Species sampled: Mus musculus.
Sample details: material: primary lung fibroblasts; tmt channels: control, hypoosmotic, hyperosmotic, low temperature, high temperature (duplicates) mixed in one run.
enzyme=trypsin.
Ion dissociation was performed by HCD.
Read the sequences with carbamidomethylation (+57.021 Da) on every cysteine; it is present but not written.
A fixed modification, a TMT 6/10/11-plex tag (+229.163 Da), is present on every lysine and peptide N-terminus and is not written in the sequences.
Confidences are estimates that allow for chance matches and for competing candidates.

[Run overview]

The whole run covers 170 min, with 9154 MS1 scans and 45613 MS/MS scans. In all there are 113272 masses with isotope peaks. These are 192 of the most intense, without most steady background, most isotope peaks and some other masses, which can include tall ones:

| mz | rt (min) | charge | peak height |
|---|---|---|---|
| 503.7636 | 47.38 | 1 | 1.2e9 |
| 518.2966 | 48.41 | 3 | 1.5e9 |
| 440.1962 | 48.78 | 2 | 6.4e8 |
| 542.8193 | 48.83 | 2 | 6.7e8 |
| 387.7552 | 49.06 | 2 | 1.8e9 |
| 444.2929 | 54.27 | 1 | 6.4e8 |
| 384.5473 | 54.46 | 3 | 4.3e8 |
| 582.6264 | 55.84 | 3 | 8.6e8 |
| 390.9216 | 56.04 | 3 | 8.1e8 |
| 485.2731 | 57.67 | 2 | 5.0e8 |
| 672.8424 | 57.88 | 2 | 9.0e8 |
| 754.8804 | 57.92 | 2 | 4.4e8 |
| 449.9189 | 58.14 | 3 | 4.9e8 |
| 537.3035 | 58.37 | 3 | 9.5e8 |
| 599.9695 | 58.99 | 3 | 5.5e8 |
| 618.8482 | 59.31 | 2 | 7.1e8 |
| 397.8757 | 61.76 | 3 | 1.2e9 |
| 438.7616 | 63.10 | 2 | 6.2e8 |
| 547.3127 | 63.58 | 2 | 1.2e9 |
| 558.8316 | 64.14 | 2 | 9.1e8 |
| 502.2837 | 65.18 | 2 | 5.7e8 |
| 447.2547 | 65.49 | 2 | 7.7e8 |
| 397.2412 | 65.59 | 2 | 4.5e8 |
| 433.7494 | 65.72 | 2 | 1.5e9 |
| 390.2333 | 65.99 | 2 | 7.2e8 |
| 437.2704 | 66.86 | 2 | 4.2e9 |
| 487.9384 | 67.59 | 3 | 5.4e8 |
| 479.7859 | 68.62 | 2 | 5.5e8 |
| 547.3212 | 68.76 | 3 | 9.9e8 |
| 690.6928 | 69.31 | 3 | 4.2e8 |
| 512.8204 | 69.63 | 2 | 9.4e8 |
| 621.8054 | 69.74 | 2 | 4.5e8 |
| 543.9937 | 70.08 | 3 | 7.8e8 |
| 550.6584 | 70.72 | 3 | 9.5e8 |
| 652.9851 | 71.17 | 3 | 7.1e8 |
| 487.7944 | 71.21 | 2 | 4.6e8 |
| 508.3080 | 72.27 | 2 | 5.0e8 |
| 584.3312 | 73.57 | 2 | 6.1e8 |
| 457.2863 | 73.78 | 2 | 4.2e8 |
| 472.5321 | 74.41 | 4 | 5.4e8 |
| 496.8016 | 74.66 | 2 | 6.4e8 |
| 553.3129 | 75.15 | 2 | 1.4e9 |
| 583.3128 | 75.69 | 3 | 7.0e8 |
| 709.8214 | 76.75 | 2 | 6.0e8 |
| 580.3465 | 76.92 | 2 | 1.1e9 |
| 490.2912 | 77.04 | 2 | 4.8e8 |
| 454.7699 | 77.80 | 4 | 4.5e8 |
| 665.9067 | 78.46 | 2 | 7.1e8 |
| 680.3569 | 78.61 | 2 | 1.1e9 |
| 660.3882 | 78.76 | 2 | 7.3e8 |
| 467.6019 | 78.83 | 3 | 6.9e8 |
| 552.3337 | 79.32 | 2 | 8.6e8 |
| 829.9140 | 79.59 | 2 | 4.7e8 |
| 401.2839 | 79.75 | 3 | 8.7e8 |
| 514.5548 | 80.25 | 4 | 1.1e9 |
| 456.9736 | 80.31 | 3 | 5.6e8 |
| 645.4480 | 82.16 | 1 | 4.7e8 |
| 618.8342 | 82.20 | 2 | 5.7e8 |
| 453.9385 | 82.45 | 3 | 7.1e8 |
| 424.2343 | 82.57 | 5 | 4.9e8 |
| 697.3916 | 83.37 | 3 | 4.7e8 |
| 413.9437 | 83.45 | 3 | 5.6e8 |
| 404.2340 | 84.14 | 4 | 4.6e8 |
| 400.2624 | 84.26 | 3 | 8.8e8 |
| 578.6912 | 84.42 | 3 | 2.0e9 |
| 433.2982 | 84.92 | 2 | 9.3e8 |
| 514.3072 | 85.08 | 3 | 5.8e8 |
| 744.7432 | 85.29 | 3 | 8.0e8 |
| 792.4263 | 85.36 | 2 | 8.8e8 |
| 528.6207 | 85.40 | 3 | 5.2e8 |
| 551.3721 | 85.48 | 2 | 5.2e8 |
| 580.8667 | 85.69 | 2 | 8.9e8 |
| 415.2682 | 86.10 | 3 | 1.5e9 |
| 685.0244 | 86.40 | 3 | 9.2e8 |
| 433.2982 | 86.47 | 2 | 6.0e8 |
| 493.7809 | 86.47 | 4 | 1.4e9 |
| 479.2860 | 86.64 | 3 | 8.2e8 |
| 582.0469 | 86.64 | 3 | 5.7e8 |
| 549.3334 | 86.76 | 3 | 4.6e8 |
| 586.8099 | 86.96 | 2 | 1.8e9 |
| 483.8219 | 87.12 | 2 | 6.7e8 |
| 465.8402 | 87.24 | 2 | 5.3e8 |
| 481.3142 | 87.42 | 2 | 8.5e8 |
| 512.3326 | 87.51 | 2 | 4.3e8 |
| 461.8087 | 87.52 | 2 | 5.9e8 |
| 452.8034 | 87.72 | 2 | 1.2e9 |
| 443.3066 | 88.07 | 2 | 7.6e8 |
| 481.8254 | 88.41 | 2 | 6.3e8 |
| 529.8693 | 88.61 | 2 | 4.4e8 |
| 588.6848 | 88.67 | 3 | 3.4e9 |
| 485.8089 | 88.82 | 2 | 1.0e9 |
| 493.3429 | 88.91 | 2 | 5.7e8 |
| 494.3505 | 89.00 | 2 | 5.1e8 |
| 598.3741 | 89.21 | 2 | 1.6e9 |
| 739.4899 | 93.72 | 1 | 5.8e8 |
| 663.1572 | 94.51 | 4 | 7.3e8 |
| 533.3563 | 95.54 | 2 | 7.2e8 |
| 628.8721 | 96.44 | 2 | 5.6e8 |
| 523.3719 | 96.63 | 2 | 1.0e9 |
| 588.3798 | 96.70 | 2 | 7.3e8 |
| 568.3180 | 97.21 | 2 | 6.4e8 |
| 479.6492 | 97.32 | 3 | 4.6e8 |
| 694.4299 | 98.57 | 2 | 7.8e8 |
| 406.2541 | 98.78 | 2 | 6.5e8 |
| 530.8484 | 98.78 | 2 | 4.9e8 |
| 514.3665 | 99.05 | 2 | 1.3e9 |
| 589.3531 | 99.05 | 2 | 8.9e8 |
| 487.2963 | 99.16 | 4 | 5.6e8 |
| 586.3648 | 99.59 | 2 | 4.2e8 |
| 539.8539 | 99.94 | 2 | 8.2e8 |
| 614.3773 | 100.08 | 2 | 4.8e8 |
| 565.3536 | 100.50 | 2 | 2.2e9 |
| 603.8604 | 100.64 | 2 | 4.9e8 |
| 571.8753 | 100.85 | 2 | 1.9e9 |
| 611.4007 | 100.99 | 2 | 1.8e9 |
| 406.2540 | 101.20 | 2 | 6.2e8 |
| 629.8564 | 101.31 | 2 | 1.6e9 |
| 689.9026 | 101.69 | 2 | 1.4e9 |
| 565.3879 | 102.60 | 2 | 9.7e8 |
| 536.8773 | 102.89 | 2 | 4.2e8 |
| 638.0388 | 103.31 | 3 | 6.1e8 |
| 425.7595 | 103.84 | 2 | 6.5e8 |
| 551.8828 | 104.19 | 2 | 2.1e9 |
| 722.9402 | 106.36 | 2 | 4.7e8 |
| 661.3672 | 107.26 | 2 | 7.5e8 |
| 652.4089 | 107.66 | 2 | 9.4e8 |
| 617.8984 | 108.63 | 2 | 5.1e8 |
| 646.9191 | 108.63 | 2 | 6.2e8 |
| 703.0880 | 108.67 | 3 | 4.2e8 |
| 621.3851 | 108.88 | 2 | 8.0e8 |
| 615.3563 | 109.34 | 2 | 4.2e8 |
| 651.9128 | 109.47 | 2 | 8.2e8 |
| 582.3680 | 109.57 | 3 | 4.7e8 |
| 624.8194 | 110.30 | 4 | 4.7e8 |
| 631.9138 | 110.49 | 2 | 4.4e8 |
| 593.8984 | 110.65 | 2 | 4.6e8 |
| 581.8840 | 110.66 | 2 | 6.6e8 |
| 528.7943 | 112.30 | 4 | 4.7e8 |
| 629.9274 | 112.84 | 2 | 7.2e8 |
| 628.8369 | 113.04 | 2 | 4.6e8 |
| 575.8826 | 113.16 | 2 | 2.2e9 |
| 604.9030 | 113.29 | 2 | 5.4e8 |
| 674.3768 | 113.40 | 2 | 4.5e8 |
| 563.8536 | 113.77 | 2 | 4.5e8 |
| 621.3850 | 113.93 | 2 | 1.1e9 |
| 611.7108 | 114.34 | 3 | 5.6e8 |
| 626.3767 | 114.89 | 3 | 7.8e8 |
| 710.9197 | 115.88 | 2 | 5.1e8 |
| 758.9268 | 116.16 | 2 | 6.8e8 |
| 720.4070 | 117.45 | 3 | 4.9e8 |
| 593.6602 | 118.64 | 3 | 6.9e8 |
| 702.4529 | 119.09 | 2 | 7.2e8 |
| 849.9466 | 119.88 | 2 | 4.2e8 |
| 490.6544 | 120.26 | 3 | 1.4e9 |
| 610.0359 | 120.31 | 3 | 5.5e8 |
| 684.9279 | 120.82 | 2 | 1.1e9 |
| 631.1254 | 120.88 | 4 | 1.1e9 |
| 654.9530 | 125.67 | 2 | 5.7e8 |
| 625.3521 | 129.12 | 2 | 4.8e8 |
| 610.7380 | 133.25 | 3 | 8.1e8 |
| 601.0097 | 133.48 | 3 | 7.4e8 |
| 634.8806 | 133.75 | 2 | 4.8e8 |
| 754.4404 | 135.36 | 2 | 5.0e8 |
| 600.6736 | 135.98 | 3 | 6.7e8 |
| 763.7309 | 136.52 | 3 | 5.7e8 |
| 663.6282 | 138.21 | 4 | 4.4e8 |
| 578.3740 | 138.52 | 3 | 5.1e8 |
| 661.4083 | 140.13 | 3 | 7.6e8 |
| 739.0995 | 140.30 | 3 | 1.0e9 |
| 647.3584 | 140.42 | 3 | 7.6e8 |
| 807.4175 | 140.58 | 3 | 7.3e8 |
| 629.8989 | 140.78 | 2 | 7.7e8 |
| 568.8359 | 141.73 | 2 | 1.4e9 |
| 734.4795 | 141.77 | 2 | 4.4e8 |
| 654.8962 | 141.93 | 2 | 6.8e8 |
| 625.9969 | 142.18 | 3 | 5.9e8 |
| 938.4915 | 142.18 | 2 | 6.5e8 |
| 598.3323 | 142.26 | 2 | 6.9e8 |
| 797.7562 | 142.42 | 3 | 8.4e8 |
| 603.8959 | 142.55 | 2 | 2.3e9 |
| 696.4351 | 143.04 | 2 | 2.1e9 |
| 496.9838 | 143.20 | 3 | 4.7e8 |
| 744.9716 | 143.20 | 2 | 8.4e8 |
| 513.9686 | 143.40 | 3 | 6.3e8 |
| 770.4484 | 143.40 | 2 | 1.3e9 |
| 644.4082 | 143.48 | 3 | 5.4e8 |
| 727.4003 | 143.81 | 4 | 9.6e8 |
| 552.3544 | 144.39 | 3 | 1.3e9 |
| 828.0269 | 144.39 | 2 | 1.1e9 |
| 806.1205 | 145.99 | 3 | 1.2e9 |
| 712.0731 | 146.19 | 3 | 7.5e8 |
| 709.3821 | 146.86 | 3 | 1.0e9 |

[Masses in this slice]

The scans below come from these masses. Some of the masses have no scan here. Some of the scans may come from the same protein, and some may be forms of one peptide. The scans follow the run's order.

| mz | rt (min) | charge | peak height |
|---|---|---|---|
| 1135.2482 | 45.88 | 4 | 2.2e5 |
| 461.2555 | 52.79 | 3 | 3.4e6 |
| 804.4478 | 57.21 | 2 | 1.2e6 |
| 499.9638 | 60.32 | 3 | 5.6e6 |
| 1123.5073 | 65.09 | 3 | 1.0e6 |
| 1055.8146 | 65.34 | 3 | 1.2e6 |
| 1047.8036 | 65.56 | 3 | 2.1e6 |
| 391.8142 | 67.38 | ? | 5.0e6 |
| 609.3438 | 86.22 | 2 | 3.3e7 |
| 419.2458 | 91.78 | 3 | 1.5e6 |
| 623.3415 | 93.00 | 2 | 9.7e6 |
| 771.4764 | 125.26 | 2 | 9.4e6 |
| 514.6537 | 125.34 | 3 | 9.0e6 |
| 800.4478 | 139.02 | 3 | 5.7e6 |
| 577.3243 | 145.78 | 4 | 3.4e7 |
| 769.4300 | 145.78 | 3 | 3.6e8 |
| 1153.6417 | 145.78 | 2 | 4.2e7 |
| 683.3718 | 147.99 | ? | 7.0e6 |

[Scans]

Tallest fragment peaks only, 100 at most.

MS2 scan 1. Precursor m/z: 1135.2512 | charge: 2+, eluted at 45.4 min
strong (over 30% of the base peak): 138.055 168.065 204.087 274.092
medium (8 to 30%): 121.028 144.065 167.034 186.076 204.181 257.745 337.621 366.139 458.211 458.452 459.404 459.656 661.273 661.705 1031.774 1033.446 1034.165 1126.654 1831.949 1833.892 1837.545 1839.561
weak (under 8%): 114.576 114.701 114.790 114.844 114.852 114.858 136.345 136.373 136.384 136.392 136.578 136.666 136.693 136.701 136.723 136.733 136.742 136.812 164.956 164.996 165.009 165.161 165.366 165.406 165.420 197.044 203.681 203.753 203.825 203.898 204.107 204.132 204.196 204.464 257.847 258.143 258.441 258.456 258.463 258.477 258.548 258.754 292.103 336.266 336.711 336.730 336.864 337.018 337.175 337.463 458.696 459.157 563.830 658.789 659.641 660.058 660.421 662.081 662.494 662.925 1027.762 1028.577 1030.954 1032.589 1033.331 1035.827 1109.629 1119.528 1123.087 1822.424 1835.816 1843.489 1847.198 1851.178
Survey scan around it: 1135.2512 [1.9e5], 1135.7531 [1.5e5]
Suggested sequence: unidentified

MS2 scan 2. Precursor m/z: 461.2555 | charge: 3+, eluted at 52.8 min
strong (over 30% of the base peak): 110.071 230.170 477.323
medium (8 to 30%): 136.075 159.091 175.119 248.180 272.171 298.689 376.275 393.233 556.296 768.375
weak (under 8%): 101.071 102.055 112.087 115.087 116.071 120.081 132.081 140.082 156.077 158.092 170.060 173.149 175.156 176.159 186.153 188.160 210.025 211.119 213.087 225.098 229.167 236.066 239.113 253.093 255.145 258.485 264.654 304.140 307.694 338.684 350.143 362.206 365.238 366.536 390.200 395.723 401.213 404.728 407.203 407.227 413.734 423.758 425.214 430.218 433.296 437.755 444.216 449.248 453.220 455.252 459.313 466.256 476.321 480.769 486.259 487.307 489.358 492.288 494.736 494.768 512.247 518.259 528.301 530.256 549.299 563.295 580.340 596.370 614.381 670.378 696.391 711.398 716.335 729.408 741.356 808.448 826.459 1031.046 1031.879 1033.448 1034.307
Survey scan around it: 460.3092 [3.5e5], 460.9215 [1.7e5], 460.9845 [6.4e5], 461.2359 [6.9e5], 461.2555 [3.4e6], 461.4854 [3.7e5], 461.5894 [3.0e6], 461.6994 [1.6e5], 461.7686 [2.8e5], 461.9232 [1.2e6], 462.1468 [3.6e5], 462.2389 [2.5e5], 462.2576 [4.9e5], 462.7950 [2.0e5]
Suggested sequence: YYPDHTK
Chance of being right: 99%
Not ruled out: none close
Source protein: Protein O-mannosyl-transferase TMTC3 (Tmtc3, Q8BRH0)
Fragment ions: 110.071 Imm-H | 477.323 y2 | 230.170 tag ion | 556.296 b2 | 393.233 b1 | 768.375 b4 | 376.275 y1 | 136.075 Imm-Y | 298.689 y3-H2O²⁺ | 365.238 a1 | 528.301 a2 | 614.381 y3 | 307.694 y3²⁺ | 404.728 y5-H2O²⁺ | 459.313 y2-H2O | 596.370 y3-H2O | 453.220 b5²⁺ | 455.252 precursor-H2O³⁺ | 239.113 internal-HT | 213.087 internal-PD | 350.143 internal-PDH | 444.216 b5-H2O²⁺ | 413.734 y5²⁺ | 253.093 internal-DH | 729.408 y4 | 808.448 y5-H2O | 225.098 internal-DH-CO | 826.459 y5 | 494.736 b6-H2O²⁺ | 211.119 internal-HT-CO | 486.259 y6-H2O²⁺ | 711.398 y4-H2O

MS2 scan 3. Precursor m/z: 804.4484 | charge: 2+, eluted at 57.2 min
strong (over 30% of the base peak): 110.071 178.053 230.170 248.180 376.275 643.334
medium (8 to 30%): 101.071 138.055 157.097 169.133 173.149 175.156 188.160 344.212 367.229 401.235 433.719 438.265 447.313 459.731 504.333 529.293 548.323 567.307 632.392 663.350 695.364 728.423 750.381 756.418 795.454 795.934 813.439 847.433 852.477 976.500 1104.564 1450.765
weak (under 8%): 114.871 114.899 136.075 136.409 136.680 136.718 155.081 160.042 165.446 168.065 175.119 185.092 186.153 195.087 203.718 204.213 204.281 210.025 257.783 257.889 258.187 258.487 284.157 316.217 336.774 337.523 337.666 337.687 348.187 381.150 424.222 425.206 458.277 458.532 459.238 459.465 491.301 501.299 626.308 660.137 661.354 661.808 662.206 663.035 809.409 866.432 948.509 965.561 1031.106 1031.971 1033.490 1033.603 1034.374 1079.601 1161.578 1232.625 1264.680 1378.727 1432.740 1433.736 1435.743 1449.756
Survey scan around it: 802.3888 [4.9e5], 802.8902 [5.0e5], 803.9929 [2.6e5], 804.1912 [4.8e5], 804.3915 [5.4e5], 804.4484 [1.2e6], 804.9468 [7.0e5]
Suggested sequence: NGQNLGYQGAK
Chance of being right: 99%
Not ruled out: none close
Source protein: Protein-glucosylgalactosylhydroxylysine glucosidase (Pgghg, Q8BP56)
Fragment ions: 230.170 tag ion | 376.275 y1 | 643.334 b4 | 504.333 y3 | 852.477 y6 | 795.934 precursor-NH3²⁺ | 344.212 b1 | 813.439 b6 | 529.293 b3 | 632.392 y4 | 756.418 b5 | 728.423 a5 | 795.454 y5 | 1104.564 b8 | 401.235 b2 | 101.071 Imm-Q | 447.313 y2 | 976.500 b7 | 1232.625 b10 | 501.299 a3 | 316.217 a1 | 965.561 y7 | 1079.601 y8 | 948.509 a7 | 1161.578 b9 | 1264.680 y10 | 136.075 Imm-Y | 626.308 b4-NH3

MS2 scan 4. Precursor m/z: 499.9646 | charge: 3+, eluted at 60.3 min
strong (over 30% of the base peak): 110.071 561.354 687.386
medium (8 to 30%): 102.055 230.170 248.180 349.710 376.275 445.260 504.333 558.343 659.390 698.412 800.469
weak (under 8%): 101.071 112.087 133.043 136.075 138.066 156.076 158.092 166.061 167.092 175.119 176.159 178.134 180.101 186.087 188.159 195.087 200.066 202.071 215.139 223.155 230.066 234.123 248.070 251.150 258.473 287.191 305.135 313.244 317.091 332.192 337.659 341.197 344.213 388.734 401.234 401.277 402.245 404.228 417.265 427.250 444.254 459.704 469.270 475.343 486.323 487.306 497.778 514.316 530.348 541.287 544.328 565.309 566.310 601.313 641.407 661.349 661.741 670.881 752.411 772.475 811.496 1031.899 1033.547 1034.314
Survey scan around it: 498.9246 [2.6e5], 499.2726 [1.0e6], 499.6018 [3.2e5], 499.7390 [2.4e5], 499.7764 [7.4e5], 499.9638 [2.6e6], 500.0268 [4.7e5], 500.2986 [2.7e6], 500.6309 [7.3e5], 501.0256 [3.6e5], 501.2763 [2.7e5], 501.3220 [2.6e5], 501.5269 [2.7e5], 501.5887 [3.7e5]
Suggested sequence: GGTLELHGQK
Chance of being right: 99%
Not ruled out: none close
Source protein: Cell migration-inducing and hyaluronan-binding protein (Cemip, Q8BI06)
Fragment ions: 110.071 Imm-H | 687.386 b5 | 561.354 y3 | 230.170 tag ion | 376.275 y1 | 558.343 b4 | 445.260 b3 | 349.710 y4²⁺ | 800.469 b6 | 102.055 Imm-E | 659.390 a5 | 504.333 y2 | 698.412 y4 | 195.087 internal-HG | 530.348 a4 | 772.475 a6 | 251.150 internal-LH | 487.306 y2-NH3 | 223.155 internal-LH-CO | 417.265 a3 | 544.328 y3-NH3 | 158.092 internal-GQ-CO | 344.213 b2 | 287.191 b1 | 486.323 y2-H2O | 469.270 b7²⁺ | 186.087 internal-GQ | 101.071 Imm-Q | 427.250 b3-H2O | 167.092 internal-HG-CO | 811.496 y5 | 497.778 b8²⁺ | 341.197 y4-NH3²⁺ | 215.139 internal-TL

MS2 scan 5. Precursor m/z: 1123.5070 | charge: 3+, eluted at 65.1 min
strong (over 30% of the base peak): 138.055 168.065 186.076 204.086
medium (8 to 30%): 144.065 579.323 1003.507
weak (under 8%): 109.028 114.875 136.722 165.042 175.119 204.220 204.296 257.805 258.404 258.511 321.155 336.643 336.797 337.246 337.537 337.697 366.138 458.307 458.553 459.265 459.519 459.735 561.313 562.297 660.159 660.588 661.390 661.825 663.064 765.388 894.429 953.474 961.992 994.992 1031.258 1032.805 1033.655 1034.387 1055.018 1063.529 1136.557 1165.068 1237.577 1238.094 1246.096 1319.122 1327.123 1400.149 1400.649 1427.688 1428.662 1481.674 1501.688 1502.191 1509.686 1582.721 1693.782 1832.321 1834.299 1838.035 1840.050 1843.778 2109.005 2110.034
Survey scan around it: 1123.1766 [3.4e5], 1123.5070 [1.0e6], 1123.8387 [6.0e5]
Suggested sequence: AN[+1444.5339]ESRLEEADQLYR at M+1
Chance of being right: 90%
Not ruled out: none close
Source protein: Protein O-mannosyl-transferase TMTC3 (Tmtc3, Q8BRH0)
Fragment ions: 138.055 ox HexNAc fragment | 204.086 ox HexNAc | 168.065 ox HexNAc-2H2O | 186.076 ox HexNAc-H2O | 144.065 ox HexNAc fragment | 579.323 y4 | 1136.557 y9 | 1063.529 Y1²⁺ | 175.119 y1 | 1327.123 Y4²⁺ | 765.388 y6 | 1246.096 Y3²⁺ | 1238.094 Y2+Fuc²⁺ | 894.429 y7 | 1165.068 Y2²⁺ | 961.992 Y0²⁺ | 366.138 ox HexHexNAc | 562.297 y4-NH3 | 321.155 y2-NH3 | 561.313 y4-H2O

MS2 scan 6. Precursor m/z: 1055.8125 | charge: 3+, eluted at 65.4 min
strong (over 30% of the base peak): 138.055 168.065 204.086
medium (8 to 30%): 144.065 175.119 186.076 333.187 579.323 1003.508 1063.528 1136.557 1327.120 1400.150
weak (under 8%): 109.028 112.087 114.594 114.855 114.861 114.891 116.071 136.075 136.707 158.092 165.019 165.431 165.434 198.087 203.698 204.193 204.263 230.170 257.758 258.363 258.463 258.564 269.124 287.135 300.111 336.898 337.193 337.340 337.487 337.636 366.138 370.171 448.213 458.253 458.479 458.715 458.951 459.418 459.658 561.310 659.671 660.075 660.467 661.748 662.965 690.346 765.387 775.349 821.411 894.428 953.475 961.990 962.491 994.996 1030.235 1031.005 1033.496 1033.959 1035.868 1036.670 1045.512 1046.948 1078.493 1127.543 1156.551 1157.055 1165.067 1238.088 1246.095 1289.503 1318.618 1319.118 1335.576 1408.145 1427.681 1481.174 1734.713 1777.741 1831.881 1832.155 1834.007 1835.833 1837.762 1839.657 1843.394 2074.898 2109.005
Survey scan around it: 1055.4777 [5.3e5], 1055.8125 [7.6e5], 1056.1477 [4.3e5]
Suggested sequence: AN[+1241.4545]ESRLEEADQLYR at M+1
Chance of being right: 90%
Not ruled out: none close
Source protein: Protein O-mannosyl-transferase TMTC3 (Tmtc3, Q8BRH0)
Fragment ions: 138.055 ox HexNAc fragment | 204.086 ox HexNAc | 168.065 ox HexNAc-2H2O | 186.076 ox HexNAc-H2O | 579.323 y4 | 144.065 ox HexNAc fragment | 175.119 y1 | 1136.557 y9 | 1063.528 Y1²⁺ | 1327.120 Y4²⁺ | 1165.067 Y2²⁺ | 1246.095 Y3²⁺ | 765.387 y6 | 1408.145 Y5²⁺ | 1238.088 Y2+Fuc²⁺ | 962.491 Y0²⁺ M+1 | 894.428 y7 | 366.138 ox HexHexNAc | 561.310 y4-H2O | 961.990 Y0²⁺ | 136.075 Imm-Y | 230.170 tag ion | 158.092 y1-NH3 | 112.087 Imm-R-NH3 | 690.346 y11²⁺

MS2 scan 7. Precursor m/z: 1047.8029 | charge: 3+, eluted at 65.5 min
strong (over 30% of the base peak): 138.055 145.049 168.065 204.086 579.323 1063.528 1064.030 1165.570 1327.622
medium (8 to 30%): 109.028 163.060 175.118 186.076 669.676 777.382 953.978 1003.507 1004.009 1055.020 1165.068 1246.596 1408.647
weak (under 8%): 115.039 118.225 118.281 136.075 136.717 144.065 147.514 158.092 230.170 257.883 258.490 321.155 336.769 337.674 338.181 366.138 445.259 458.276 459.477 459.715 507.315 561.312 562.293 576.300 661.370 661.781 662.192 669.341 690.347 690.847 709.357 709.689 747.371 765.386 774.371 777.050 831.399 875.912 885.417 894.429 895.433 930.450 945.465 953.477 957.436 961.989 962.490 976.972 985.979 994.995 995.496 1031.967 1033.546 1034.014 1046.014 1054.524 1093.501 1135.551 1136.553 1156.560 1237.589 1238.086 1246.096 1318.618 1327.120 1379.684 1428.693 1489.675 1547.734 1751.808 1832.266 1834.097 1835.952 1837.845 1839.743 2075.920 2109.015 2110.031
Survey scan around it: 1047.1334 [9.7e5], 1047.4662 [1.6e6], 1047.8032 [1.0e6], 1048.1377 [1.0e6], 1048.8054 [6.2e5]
Suggested sequence: ANESRLEEADQLYR, glycosylated (about 1216 Da of glycan, composition uncertain), taking the precursor as the M+2 isotope peak
Chance of being right: 90%
Not ruled out: none close
Source protein: Protein O-mannosyl-transferase TMTC3 (Tmtc3, Q8BRH0)
Fragment ions: 138.055 ox HexNAc fragment | 1327.622 b10-NH3 | 204.086 ox HexNAc | 579.323 y4 | 168.065 ox HexNAc-2H2O | 1063.528 Y1²⁺ | 175.118 y1 | 186.076 ox HexNAc-H2O | 1165.068 Y2²⁺ | 1327.120 Y4²⁺ | 1246.096 Y3²⁺ | 230.170 tag ion | 765.386 y6 | 962.490 Y0²⁺ M+1 | 144.065 ox HexNAc fragment | 690.847 y11²⁺ M+1 | 366.138 ox HexHexNAc | 690.347 y11²⁺ | 895.433 y7 M+1 | 894.429 y7 | 961.989 Y0²⁺ | 136.075 Imm-Y | 158.092 y1-NH3 | 321.155 y2-NH3 | 561.312 y4-H2O | 562.293 y4-NH3 | 1136.553 y9 | 709.357 Y1³⁺ | 747.371 y6-H2O | 777.050 Y2³⁺ | 1379.684 y11 | 338.181 y2

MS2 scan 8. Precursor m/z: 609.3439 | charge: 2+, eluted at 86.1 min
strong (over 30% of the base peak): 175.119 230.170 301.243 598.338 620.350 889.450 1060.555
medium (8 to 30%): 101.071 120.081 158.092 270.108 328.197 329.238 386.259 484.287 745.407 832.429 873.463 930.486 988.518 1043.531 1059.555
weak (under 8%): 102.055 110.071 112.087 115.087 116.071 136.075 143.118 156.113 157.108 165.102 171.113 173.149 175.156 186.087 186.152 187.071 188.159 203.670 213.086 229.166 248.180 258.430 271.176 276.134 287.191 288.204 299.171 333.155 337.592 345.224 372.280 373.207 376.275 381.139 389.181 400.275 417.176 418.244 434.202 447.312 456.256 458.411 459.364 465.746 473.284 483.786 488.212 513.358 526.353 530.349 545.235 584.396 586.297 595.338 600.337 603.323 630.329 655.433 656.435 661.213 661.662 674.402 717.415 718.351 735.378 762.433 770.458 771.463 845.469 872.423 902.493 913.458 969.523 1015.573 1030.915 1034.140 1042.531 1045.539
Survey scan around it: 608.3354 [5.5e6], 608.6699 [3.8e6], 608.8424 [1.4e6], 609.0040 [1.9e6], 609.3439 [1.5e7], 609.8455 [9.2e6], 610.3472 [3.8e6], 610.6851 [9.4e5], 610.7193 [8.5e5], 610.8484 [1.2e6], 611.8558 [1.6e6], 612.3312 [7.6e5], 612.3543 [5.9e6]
Suggested sequence: VGPDFQGLR
Chance of being right: 99%
Not ruled out: none close
Source protein: Protein-glucosylgalactosylhydroxylysine glucosidase (Pgghg, Q8BP56)
Fragment ions: 230.170 tag ion | 620.350 y5 | 598.338 b4 | 175.119 y1 | 889.450 y8 | 301.243 a1 | 329.238 b1 | 120.081 Imm-F | 158.092 y1-NH3 | 386.259 b2 | 930.486 b7 | 745.407 b5 | 873.463 b6 | 270.108 internal-GPD | 328.197 y3-NH3 | 832.429 y7 | 101.071 Imm-Q | 143.118 internal-GL-CO | 872.423 y8-NH3 | 112.087 Imm-R-NH3 | 271.176 y2-NH3 | 345.224 y3 | 333.155 internal-FQG | 718.351 y6-NH3 | 276.134 internal-FQ | 213.086 internal-PD | 845.469 a6 | 545.235 internal-PDFQG | 171.113 internal-GL | 603.323 y5-NH3 | 456.256 y4-NH3 | 473.284 y4 | 717.415 a5 | 417.176 internal-GPDF | 735.378 y6 | 913.458 b7-NH3 | 157.108 y1-H2O | 600.337 precursor-H2O²⁺ | 288.204 y2 | 186.087 internal-QG | 488.212 internal-PDFQ | 902.493 a7 | 299.171 internal-QGL

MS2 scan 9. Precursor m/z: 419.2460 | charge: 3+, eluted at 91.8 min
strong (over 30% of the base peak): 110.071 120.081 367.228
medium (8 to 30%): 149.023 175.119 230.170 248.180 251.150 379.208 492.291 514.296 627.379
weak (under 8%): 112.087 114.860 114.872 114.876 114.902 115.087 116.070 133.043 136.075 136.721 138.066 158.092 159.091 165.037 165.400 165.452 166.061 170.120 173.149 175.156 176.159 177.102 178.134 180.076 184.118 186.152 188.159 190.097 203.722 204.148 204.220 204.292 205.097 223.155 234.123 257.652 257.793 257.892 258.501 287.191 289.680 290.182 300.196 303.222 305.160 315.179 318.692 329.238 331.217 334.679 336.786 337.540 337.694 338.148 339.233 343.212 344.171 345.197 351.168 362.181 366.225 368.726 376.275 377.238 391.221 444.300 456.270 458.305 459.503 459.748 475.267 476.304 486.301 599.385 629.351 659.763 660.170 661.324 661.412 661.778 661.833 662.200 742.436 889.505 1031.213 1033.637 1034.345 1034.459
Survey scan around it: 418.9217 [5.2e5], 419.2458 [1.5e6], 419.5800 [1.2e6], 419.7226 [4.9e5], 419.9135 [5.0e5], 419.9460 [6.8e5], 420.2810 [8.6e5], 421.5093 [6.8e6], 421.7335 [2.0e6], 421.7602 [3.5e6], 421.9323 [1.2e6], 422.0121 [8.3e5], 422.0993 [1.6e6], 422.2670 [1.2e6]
Suggested sequence: HFLHLGFR
Chance of being right: 99%
Not ruled out: none close
Source protein: Cell migration-inducing and hyaluronan-binding protein (Cemip, Q8BI06)
Fragment ions: 110.071 Imm-H | 120.081 Imm-F | 367.228 b1 | 230.170 tag ion | 514.296 b2 | 492.291 y4 | 175.119 y1 | 379.208 y3 | 627.379 b3 | 251.150 internal-LH | 223.155 internal-LH-CO | 629.351 y5 | 158.092 y1-NH3 | 339.233 a1 | 486.301 a2 | 177.102 internal-GF-CO | 362.181 y3-NH3 | 305.160 y2-NH3 | 315.179 y5²⁺ | 599.385 a3 | 475.267 y4-NH3 | 184.118 b1²⁺ | 205.097 internal-GF | 112.087 Imm-R-NH3 | 742.436 y6 | 257.652 b2²⁺ | 889.505 y7

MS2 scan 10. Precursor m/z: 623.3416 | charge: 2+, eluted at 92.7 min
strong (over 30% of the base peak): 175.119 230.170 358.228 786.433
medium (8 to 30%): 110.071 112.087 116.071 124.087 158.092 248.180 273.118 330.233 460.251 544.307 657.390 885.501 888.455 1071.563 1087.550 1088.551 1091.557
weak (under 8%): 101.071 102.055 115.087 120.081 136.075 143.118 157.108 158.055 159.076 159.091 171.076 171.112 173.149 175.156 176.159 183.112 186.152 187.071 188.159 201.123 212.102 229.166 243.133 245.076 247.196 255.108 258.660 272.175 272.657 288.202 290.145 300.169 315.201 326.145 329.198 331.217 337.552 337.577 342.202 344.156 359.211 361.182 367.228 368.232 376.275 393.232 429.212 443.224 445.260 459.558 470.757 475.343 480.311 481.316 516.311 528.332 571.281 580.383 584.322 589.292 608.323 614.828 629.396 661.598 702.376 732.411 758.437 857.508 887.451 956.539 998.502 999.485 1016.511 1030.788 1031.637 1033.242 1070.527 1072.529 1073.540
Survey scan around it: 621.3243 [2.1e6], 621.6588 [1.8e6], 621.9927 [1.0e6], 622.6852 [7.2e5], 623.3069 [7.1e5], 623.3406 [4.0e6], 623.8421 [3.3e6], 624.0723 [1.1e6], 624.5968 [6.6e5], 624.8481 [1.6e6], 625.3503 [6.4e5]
Suggested sequence: QWLEVADR
Chance of being right: 99%
Not ruled out: none close
Source protein: Protein-glucosylgalactosylhydroxylysine glucosidase (Pgghg, Q8BP56)
Fragment ions: 175.119 y1 | 230.170 tag ion | 786.433 b4 | 358.228 b1 | 544.307 b2 | 657.390 b3 | 460.251 y4 | 330.233 a1 | 158.092 y1-NH3 | 888.455 y7 | 273.118 y2-NH3 | 885.501 b5 | 112.087 Imm-R-NH3 | 1071.563 b7 | 702.376 y6 | 429.212 internal-WLE | 102.055 Imm-E | 344.156 y3-NH3 | 516.311 a2 | 272.175 internal-WL-CO | 758.437 a4 | 589.292 y5 | 361.182 y3 | 159.091 Imm-W | 300.169 internal-WL | 956.539 b6 | 243.133 internal-LE | 290.145 y2 | 187.071 internal-AD | 629.396 a3 | 614.828 precursor-NH3²⁺ | 443.224 y4-NH3 | 101.071 Imm-Q | 157.108 y1-H2O | 857.508 a5 | 342.202 internal-LEV | 171.112 internal-VA | 159.076 internal-AD-CO | 571.281 y5-H2O | 143.118 internal-VA-CO

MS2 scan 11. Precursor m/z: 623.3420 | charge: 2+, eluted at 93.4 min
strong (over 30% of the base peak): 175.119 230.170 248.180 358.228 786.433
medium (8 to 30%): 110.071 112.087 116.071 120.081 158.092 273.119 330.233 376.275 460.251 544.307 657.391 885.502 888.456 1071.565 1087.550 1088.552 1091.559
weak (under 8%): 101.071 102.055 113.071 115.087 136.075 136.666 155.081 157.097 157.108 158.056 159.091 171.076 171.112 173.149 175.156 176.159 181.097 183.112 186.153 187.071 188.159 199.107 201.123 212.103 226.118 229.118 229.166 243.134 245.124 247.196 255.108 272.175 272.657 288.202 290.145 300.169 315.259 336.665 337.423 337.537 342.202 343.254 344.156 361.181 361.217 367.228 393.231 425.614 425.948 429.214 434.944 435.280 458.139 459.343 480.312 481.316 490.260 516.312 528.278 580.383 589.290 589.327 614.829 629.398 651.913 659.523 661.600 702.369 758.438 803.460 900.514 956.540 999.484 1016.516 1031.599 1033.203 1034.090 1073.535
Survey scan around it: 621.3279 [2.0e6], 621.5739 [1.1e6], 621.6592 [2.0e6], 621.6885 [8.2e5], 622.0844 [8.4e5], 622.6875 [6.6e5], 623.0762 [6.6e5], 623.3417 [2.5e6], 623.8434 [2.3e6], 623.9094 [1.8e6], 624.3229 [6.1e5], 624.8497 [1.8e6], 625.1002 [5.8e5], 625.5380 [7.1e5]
Same precursor as scan 10. Recurring here: that scan's b6, b7, y1, y2, y3, y4, y5 and y7.
Suggested sequence: QWLEVADR
Chance of being right: 99%
Not ruled out: none close
Source protein: Protein-glucosylgalactosylhydroxylysine glucosidase (Pgghg, Q8BP56)
Fragment ions: 175.119 y1 | 230.170 tag ion | 786.433 b4 | 358.228 b1 | 544.307 b2 | 330.233 a1 | 158.092 y1-NH3 | 460.251 y4 | 888.456 y7 | 657.391 b3 | 273.119 y2-NH3 | 112.087 Imm-R-NH3 | 1071.565 b7 | 885.502 b5 | 344.156 y3-NH3 | 516.312 a2 | 102.055 Imm-E | 429.214 internal-WLE | 758.438 a4 | 159.091 Imm-W | 272.175 internal-WL-CO | 243.134 internal-LE | 171.112 internal-VA | 589.290 y5 | 101.071 Imm-Q | 956.540 b6 | 361.181 y3 | 300.169 internal-WL | 201.123 internal-EV-CO | 229.118 internal-EV | 187.071 internal-AD | 290.145 y2 | 629.398 a3 | 157.108 y1-H2O | 342.202 internal-LEV | 614.829 precursor-NH3²⁺ | 528.278 internal-WLEV

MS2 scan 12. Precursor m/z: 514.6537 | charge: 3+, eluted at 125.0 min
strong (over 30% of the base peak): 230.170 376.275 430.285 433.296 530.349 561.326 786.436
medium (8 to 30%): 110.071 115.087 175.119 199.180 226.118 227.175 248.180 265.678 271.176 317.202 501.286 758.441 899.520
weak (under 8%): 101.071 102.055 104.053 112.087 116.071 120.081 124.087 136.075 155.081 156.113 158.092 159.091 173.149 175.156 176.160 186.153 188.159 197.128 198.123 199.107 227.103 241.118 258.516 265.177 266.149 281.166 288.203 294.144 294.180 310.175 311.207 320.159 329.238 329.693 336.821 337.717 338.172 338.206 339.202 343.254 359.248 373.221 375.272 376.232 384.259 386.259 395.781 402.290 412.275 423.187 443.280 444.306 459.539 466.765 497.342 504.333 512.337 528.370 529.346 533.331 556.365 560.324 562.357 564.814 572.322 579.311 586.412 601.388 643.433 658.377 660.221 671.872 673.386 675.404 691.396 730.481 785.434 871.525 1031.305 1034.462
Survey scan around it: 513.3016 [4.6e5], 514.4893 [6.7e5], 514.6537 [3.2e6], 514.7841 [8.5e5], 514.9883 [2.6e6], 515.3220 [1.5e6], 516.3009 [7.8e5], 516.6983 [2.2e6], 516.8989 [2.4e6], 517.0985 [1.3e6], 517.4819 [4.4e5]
Suggested sequence: SLMPQIIPGK
Chance of being right: 99%
Not ruled out: none close
Source protein: Protein O-mannosyl-transferase TMTC3 (Tmtc3, Q8BRH0)
Fragment ions: 530.349 y3 | 561.326 b3 | 786.436 b5 | 376.275 y1 | 230.170 tag ion | 433.296 y2 | 430.285 b2 | 226.118 internal-PQ | 265.678 y3²⁺ | 758.441 a5 | 227.175 internal-II | 317.202 b1 | 899.520 b6 | 199.180 internal-II-CO | 533.331 a3 | 871.525 a6 | 402.290 a2 | 643.433 y4 | 658.377 b4 | 104.053 Imm-M | 198.123 internal-PQ-CO | 339.202 internal-PQI | 155.081 internal-PG | 412.275 b2-H2O | 101.071 Imm-Q | 512.337 y3-H2O | 359.248 y1-NH3

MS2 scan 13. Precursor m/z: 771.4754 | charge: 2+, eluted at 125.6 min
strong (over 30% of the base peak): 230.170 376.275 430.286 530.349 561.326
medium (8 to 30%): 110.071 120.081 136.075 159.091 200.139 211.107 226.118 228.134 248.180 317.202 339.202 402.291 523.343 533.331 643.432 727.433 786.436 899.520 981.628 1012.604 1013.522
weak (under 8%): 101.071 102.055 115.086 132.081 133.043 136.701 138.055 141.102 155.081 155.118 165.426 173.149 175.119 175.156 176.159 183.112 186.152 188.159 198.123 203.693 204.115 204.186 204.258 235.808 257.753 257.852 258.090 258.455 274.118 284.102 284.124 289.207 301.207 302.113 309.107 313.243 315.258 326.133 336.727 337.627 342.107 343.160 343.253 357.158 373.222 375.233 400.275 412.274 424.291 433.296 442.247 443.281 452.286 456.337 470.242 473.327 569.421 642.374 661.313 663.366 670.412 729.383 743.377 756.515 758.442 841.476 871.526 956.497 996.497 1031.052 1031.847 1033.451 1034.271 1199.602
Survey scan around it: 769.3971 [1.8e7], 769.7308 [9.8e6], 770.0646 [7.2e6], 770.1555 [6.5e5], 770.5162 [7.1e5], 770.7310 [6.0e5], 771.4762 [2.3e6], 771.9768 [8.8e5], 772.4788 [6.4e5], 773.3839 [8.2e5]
Same neutral mass as scan 12, at another charge. Shared peaks include scan 12's b2, b3, b5, b6, y1, y2, y3 and y4.
Suggested sequence: SLMPQIIPGK
Chance of being right: 99%
Not ruled out: none close
Source protein: Protein O-mannosyl-transferase TMTC3 (Tmtc3, Q8BRH0)
Fragment ions: 530.349 y3 | 230.170 tag ion | 430.286 b2 | 561.326 b3 | 376.275 y1 | 317.202 b1 | 226.118 internal-PQ | 339.202 internal-PQI | 786.436 b5 | 643.432 y4 | 899.520 b6 | 402.291 a2 | 981.628 y7 | 533.331 a3 | 1012.604 b7 | 871.526 a6 | 433.296 y2 | 289.207 a1 | 412.274 b2-H2O | 452.286 internal-PQII | 758.442 a5 | 101.071 Imm-Q | 756.515 y5 | 198.123 internal-PQ-CO | 470.242 internal-LMPQ | 357.158 internal-MPQ | 155.081 internal-PG

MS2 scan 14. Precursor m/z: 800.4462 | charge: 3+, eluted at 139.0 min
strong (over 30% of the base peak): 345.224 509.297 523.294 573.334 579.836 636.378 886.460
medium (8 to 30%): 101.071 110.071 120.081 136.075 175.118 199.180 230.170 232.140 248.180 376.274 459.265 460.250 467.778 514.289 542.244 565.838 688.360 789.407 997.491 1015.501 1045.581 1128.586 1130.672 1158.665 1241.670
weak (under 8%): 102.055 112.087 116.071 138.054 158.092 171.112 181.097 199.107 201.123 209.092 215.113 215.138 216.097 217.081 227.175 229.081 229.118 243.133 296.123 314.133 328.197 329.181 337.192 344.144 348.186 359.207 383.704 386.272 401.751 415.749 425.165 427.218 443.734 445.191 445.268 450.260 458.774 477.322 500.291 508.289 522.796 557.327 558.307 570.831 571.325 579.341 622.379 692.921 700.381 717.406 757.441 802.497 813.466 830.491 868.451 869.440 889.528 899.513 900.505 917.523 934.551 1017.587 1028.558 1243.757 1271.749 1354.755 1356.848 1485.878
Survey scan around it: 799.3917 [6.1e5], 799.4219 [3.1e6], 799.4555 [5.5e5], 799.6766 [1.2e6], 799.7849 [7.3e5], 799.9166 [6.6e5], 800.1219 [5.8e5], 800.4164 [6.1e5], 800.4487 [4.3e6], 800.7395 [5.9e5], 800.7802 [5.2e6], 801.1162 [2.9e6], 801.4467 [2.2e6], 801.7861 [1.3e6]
Suggested sequence: RETTISQLLIEPTDLDIGR
Chance of being right: 99%
Not ruled out: none close
Source protein: Kin of IRRE-like protein 1 (Kirrel1, Q80W68)
Fragment ions: 523.294 b7²⁺ | 579.836 b8²⁺ | 345.224 y3 | 886.460 y8 | 573.334 y5 | 636.378 b9²⁺ | 514.289 b7-H2O²⁺ | 1045.581 b7 | 1128.586 y10 | 175.118 y1 | 230.170 tag ion | 1015.501 y9 | 1158.665 b8 | 1130.672 a8 | 542.244 internal-PTDLD | 101.071 Imm-Q | 199.180 internal-LL-CO | 459.265 b6²⁺ | 1241.670 y11 | 232.140 y2 | 789.407 y7 | 460.250 y4 | 997.491 y9-H2O | 688.360 y6 | 1243.757 a9 | 1271.749 b9 | 1017.587 a7 | 314.133 internal-PTD | 227.175 internal-LL | 917.523 b6 | 443.734 y8²⁺ | 171.112 internal-IG | 216.097 internal-SQ | 199.107 internal-PT | 450.260 b6-H2O²⁺ | 215.113 y2-NH3 | 158.092 y1-NH3 | 415.749 b5²⁺ | 215.138 internal-TI | 692.921 b10²⁺ | 359.207 b4²⁺ | 700.381 b4-NH3 | 102.055 Imm-E | 899.513 b6-H2O | 830.491 b5 | 571.325 b8-NH3²⁺ | 243.133 internal-IE | 217.081 internal-TD | 813.466 b5-NH3 | 329.181 internal-ISQ | 802.497 a5 | 201.123 internal-IS | 112.087 Imm-R-NH3 | 328.197 y3-NH3 | 757.441 b11²⁺ | 1028.558 b7-NH3 | 868.451 y8-H2O | 181.097 internal-PT-H2O | 869.440 y8-NH3 | 427.218 internal-PTDL | 386.272 b1 | 445.191 internal-TDLD | 570.831 b8-H2O²⁺ | 1354.755 y12 | 717.406 b4 | 296.123 internal-PTD-H2O | 344.144 internal-DLD | 889.528 a6 | 229.118 internal-DL

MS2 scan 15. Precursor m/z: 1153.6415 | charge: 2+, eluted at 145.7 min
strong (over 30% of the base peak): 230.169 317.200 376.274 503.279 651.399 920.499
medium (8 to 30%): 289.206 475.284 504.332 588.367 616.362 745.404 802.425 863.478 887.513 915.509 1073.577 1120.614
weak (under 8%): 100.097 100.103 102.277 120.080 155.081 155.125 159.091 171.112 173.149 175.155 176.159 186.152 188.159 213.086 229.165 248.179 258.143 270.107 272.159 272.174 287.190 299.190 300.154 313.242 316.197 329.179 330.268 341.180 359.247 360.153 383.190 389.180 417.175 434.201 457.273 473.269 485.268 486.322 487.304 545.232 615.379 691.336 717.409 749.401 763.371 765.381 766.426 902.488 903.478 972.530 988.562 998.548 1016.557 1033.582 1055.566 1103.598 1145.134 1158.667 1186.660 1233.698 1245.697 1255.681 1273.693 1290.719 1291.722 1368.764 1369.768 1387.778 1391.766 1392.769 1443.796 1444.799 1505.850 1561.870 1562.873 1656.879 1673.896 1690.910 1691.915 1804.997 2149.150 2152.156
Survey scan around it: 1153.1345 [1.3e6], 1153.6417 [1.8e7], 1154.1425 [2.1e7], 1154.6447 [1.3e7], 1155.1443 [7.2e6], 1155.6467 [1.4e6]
Suggested sequence: SWIEGLTGLSIGPDFQK
Chance of being right: 99%
Not ruled out: none close
Source protein: Calponin-2 (Cnn2, Q08093)
Fragment ions: 230.169 tag ion | 503.279 b2 | 317.200 b1 | 651.399 y3 | 376.274 y1 | 920.499 y6 | 616.362 b3 | 745.404 b4 | 802.425 b5 | 475.284 a2 | 915.509 b6 | 863.478 y5 | 504.332 y2 | 588.367 a3 | 289.206 a1 | 1120.614 y8 | 887.513 a6 | 1073.577 b8 | 1016.557 b7 | 1033.582 y7 | 1186.660 b9 | 1273.693 b10 | 485.268 b2-H2O | 270.107 internal-GPD | 717.409 a4 | 1291.722 y10 M+1 | 1392.769 y11 M+1 | 1290.719 y10 | 1255.681 b10-H2O | 1391.766 y11 | 487.304 y2-NH3 | 1562.873 y13 M+1 | 1055.566 b8-H2O | 159.091 Imm-W | 213.086 internal-PD | 1145.134 precursor-NH3²⁺ | 1369.768 b11-H2O M+1 | 1158.667 a9 | 1561.870 y13 | 1691.915 y14 M+1 | 120.080 Imm-F | 1368.764 b11-H2O | 417.175 internal-GPDF | 998.548 b7-H2O | 1233.698 y9 | 272.159 internal-GLT | 486.322 y2-H2O | 300.154 internal-IEG | 988.562 a7 | 766.426 y4 | 1690.910 y14 | 383.190 internal-IGPD | 1444.799 b12 M+1 | 903.478 y6-NH3 | 258.143 internal-GLS | 749.401 y4-NH3 | 902.488 y6-H2O | 155.081 internal-GP | 1443.796 b12 | 359.247 y1-NH3 | 360.153 internal-PDF | 1673.896 y14-NH3 | 329.179 internal-GLTG | 1245.697 a10 | 171.112 internal-GL

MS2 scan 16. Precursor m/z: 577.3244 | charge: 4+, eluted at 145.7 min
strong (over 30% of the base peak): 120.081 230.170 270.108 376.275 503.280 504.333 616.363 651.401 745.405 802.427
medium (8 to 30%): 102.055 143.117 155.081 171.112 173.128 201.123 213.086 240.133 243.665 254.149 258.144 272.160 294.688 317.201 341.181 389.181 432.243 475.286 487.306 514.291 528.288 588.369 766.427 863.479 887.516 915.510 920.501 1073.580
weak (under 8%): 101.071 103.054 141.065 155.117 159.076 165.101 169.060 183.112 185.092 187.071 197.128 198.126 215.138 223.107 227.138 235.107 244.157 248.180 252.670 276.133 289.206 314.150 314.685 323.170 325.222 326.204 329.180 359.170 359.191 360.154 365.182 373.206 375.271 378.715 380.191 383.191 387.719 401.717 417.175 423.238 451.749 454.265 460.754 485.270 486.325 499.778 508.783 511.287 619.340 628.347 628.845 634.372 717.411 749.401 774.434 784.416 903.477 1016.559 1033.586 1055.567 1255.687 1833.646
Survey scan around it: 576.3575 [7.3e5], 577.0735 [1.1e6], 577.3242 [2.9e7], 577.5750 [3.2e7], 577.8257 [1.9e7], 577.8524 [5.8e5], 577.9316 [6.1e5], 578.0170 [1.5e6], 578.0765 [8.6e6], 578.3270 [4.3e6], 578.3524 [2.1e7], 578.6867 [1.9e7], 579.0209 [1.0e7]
Same neutral mass as scan 15, in a different charge state and at about the same time. Recurring here: scan 15's b8, y1, y2, y3, y4, y5, y6 and y7.
Suggested sequence: SWIEGLTGLSIGPDFQK
Chance of being right: 99%
Not ruled out: none close
Source protein: Calponin-2 (Cnn2, Q08093)
Fragment ions: 376.275 y1 | 120.081 Imm-F | 802.427 b5 | 504.333 y2 | 503.280 b2 | 616.363 b3 | 270.108 internal-GPD | 651.401 y3 | 745.405 b4 | 230.170 tag ion | 213.086 internal-PD | 487.306 y2-NH3 | 920.501 y6 | 317.201 b1 | 766.427 y4 | 143.117 internal-GL-CO | 863.479 y5 | 915.510 b6 | 173.128 internal-LS-CO | 155.081 internal-GP | 102.055 Imm-E | 258.144 internal-GLS | 432.243 y5²⁺ | 475.286 a2 | 240.133 internal-GLS-H2O | 171.112 internal-GL | 1073.580 b8 | 254.149 internal-GLT-H2O | 588.369 a3 | 272.160 internal-GLT | 201.123 internal-LS | 887.516 a6 | 460.754 y6²⁺ | 159.076 internal-TG | 185.092 internal-PD-CO | 383.191 internal-IGPD | 244.157 y2-NH3²⁺ | 1255.687 b10-H2O | 717.411 a4 | 101.071 Imm-Q | 215.138 internal-LT | 187.071 internal-EG | 326.204 y3²⁺ | 359.191 internal-TGLS | 1016.559 b7 | 485.270 b2-H2O | 1055.567 b8-H2O | 508.783 y7-NH3²⁺ | 183.112 internal-LS-H2O | 486.325 y2-H2O | 749.401 y4-NH3 | 360.154 internal-PDF | 417.175 internal-GPDF | 784.416 b5-H2O | 634.372 y3-NH3 | 276.133 internal-FQ | 169.060 internal-EG-H2O | 451.749 y6-H2O²⁺ | 289.206 a1 | 252.670 y2²⁺ | 774.434 a5 | 903.477 y6-NH3 | 197.128 internal-LT-H2O | 423.238 y5-H2O²⁺ | 1033.586 y7 | 329.180 internal-GLTG | 141.065 internal-TG-H2O

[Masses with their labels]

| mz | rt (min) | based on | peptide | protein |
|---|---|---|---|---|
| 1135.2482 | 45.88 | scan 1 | unassigned | - |
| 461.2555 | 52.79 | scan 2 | YYPDHTK | Tmtc3 |
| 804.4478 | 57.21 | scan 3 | NGQNLGYQGAK | Pgghg |
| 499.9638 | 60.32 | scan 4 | GGTLELHGQK | Cemip |
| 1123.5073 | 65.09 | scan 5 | AN[+1444.5339]ESRLEEADQLYR at M+1 | Tmtc3 |
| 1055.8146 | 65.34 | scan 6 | AN[+1241.4545]ESRLEEADQLYR at M+1 | Tmtc3 |
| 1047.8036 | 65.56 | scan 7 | ANESRLEEADQLYR plus an N-glycan near 1216 Da; its composition is open, taking the precursor as the M+2 isotope peak | Tmtc3 |
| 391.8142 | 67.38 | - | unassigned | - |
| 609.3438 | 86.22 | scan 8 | VGPDFQGLR | Pgghg |
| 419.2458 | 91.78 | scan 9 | HFLHLGFR | Cemip |
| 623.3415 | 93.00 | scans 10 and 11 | QWLEVADR | Pgghg |
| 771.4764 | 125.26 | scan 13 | SLMPQIIPGK | Tmtc3 |
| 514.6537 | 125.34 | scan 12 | SLMPQIIPGK | Tmtc3 |
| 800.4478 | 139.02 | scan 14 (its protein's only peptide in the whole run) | RETTISQLLIEPTDLDIGR | Kirrel1 (rests on one peptide) |
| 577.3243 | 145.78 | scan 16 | SWIEGLTGLSIGPDFQK | Cnn2 |
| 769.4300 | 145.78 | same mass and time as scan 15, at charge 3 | SWIEGLTGLSIGPDFQK | Cnn2 |
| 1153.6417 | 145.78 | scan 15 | SWIEGLTGLSIGPDFQK | Cnn2 |
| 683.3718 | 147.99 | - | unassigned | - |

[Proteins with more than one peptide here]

- Scans 2, 5, 6, 7, 12 and 13: 3 peptides of Protein O-mannosyl-transferase TMTC3 (Tmtc3, Q8BRH0). These scans cover residues 513-522, 545-558 and 736-742 of its 920 residues.
- Scans 3, 8, 10 and 11: 3 peptides of Protein-glucosylgalactosylhydroxylysine glucosidase (Pgghg, Q8BP56). These scans cover residues 148-156, 334-344 and 465-472 of its 690 residues.
- Scans 4 and 9: 2 peptides of Cell migration-inducing and hyaluronan-binding protein (Cemip, Q8BI06). These scans cover residues 148-157 and 259-266 of its 1361 residues.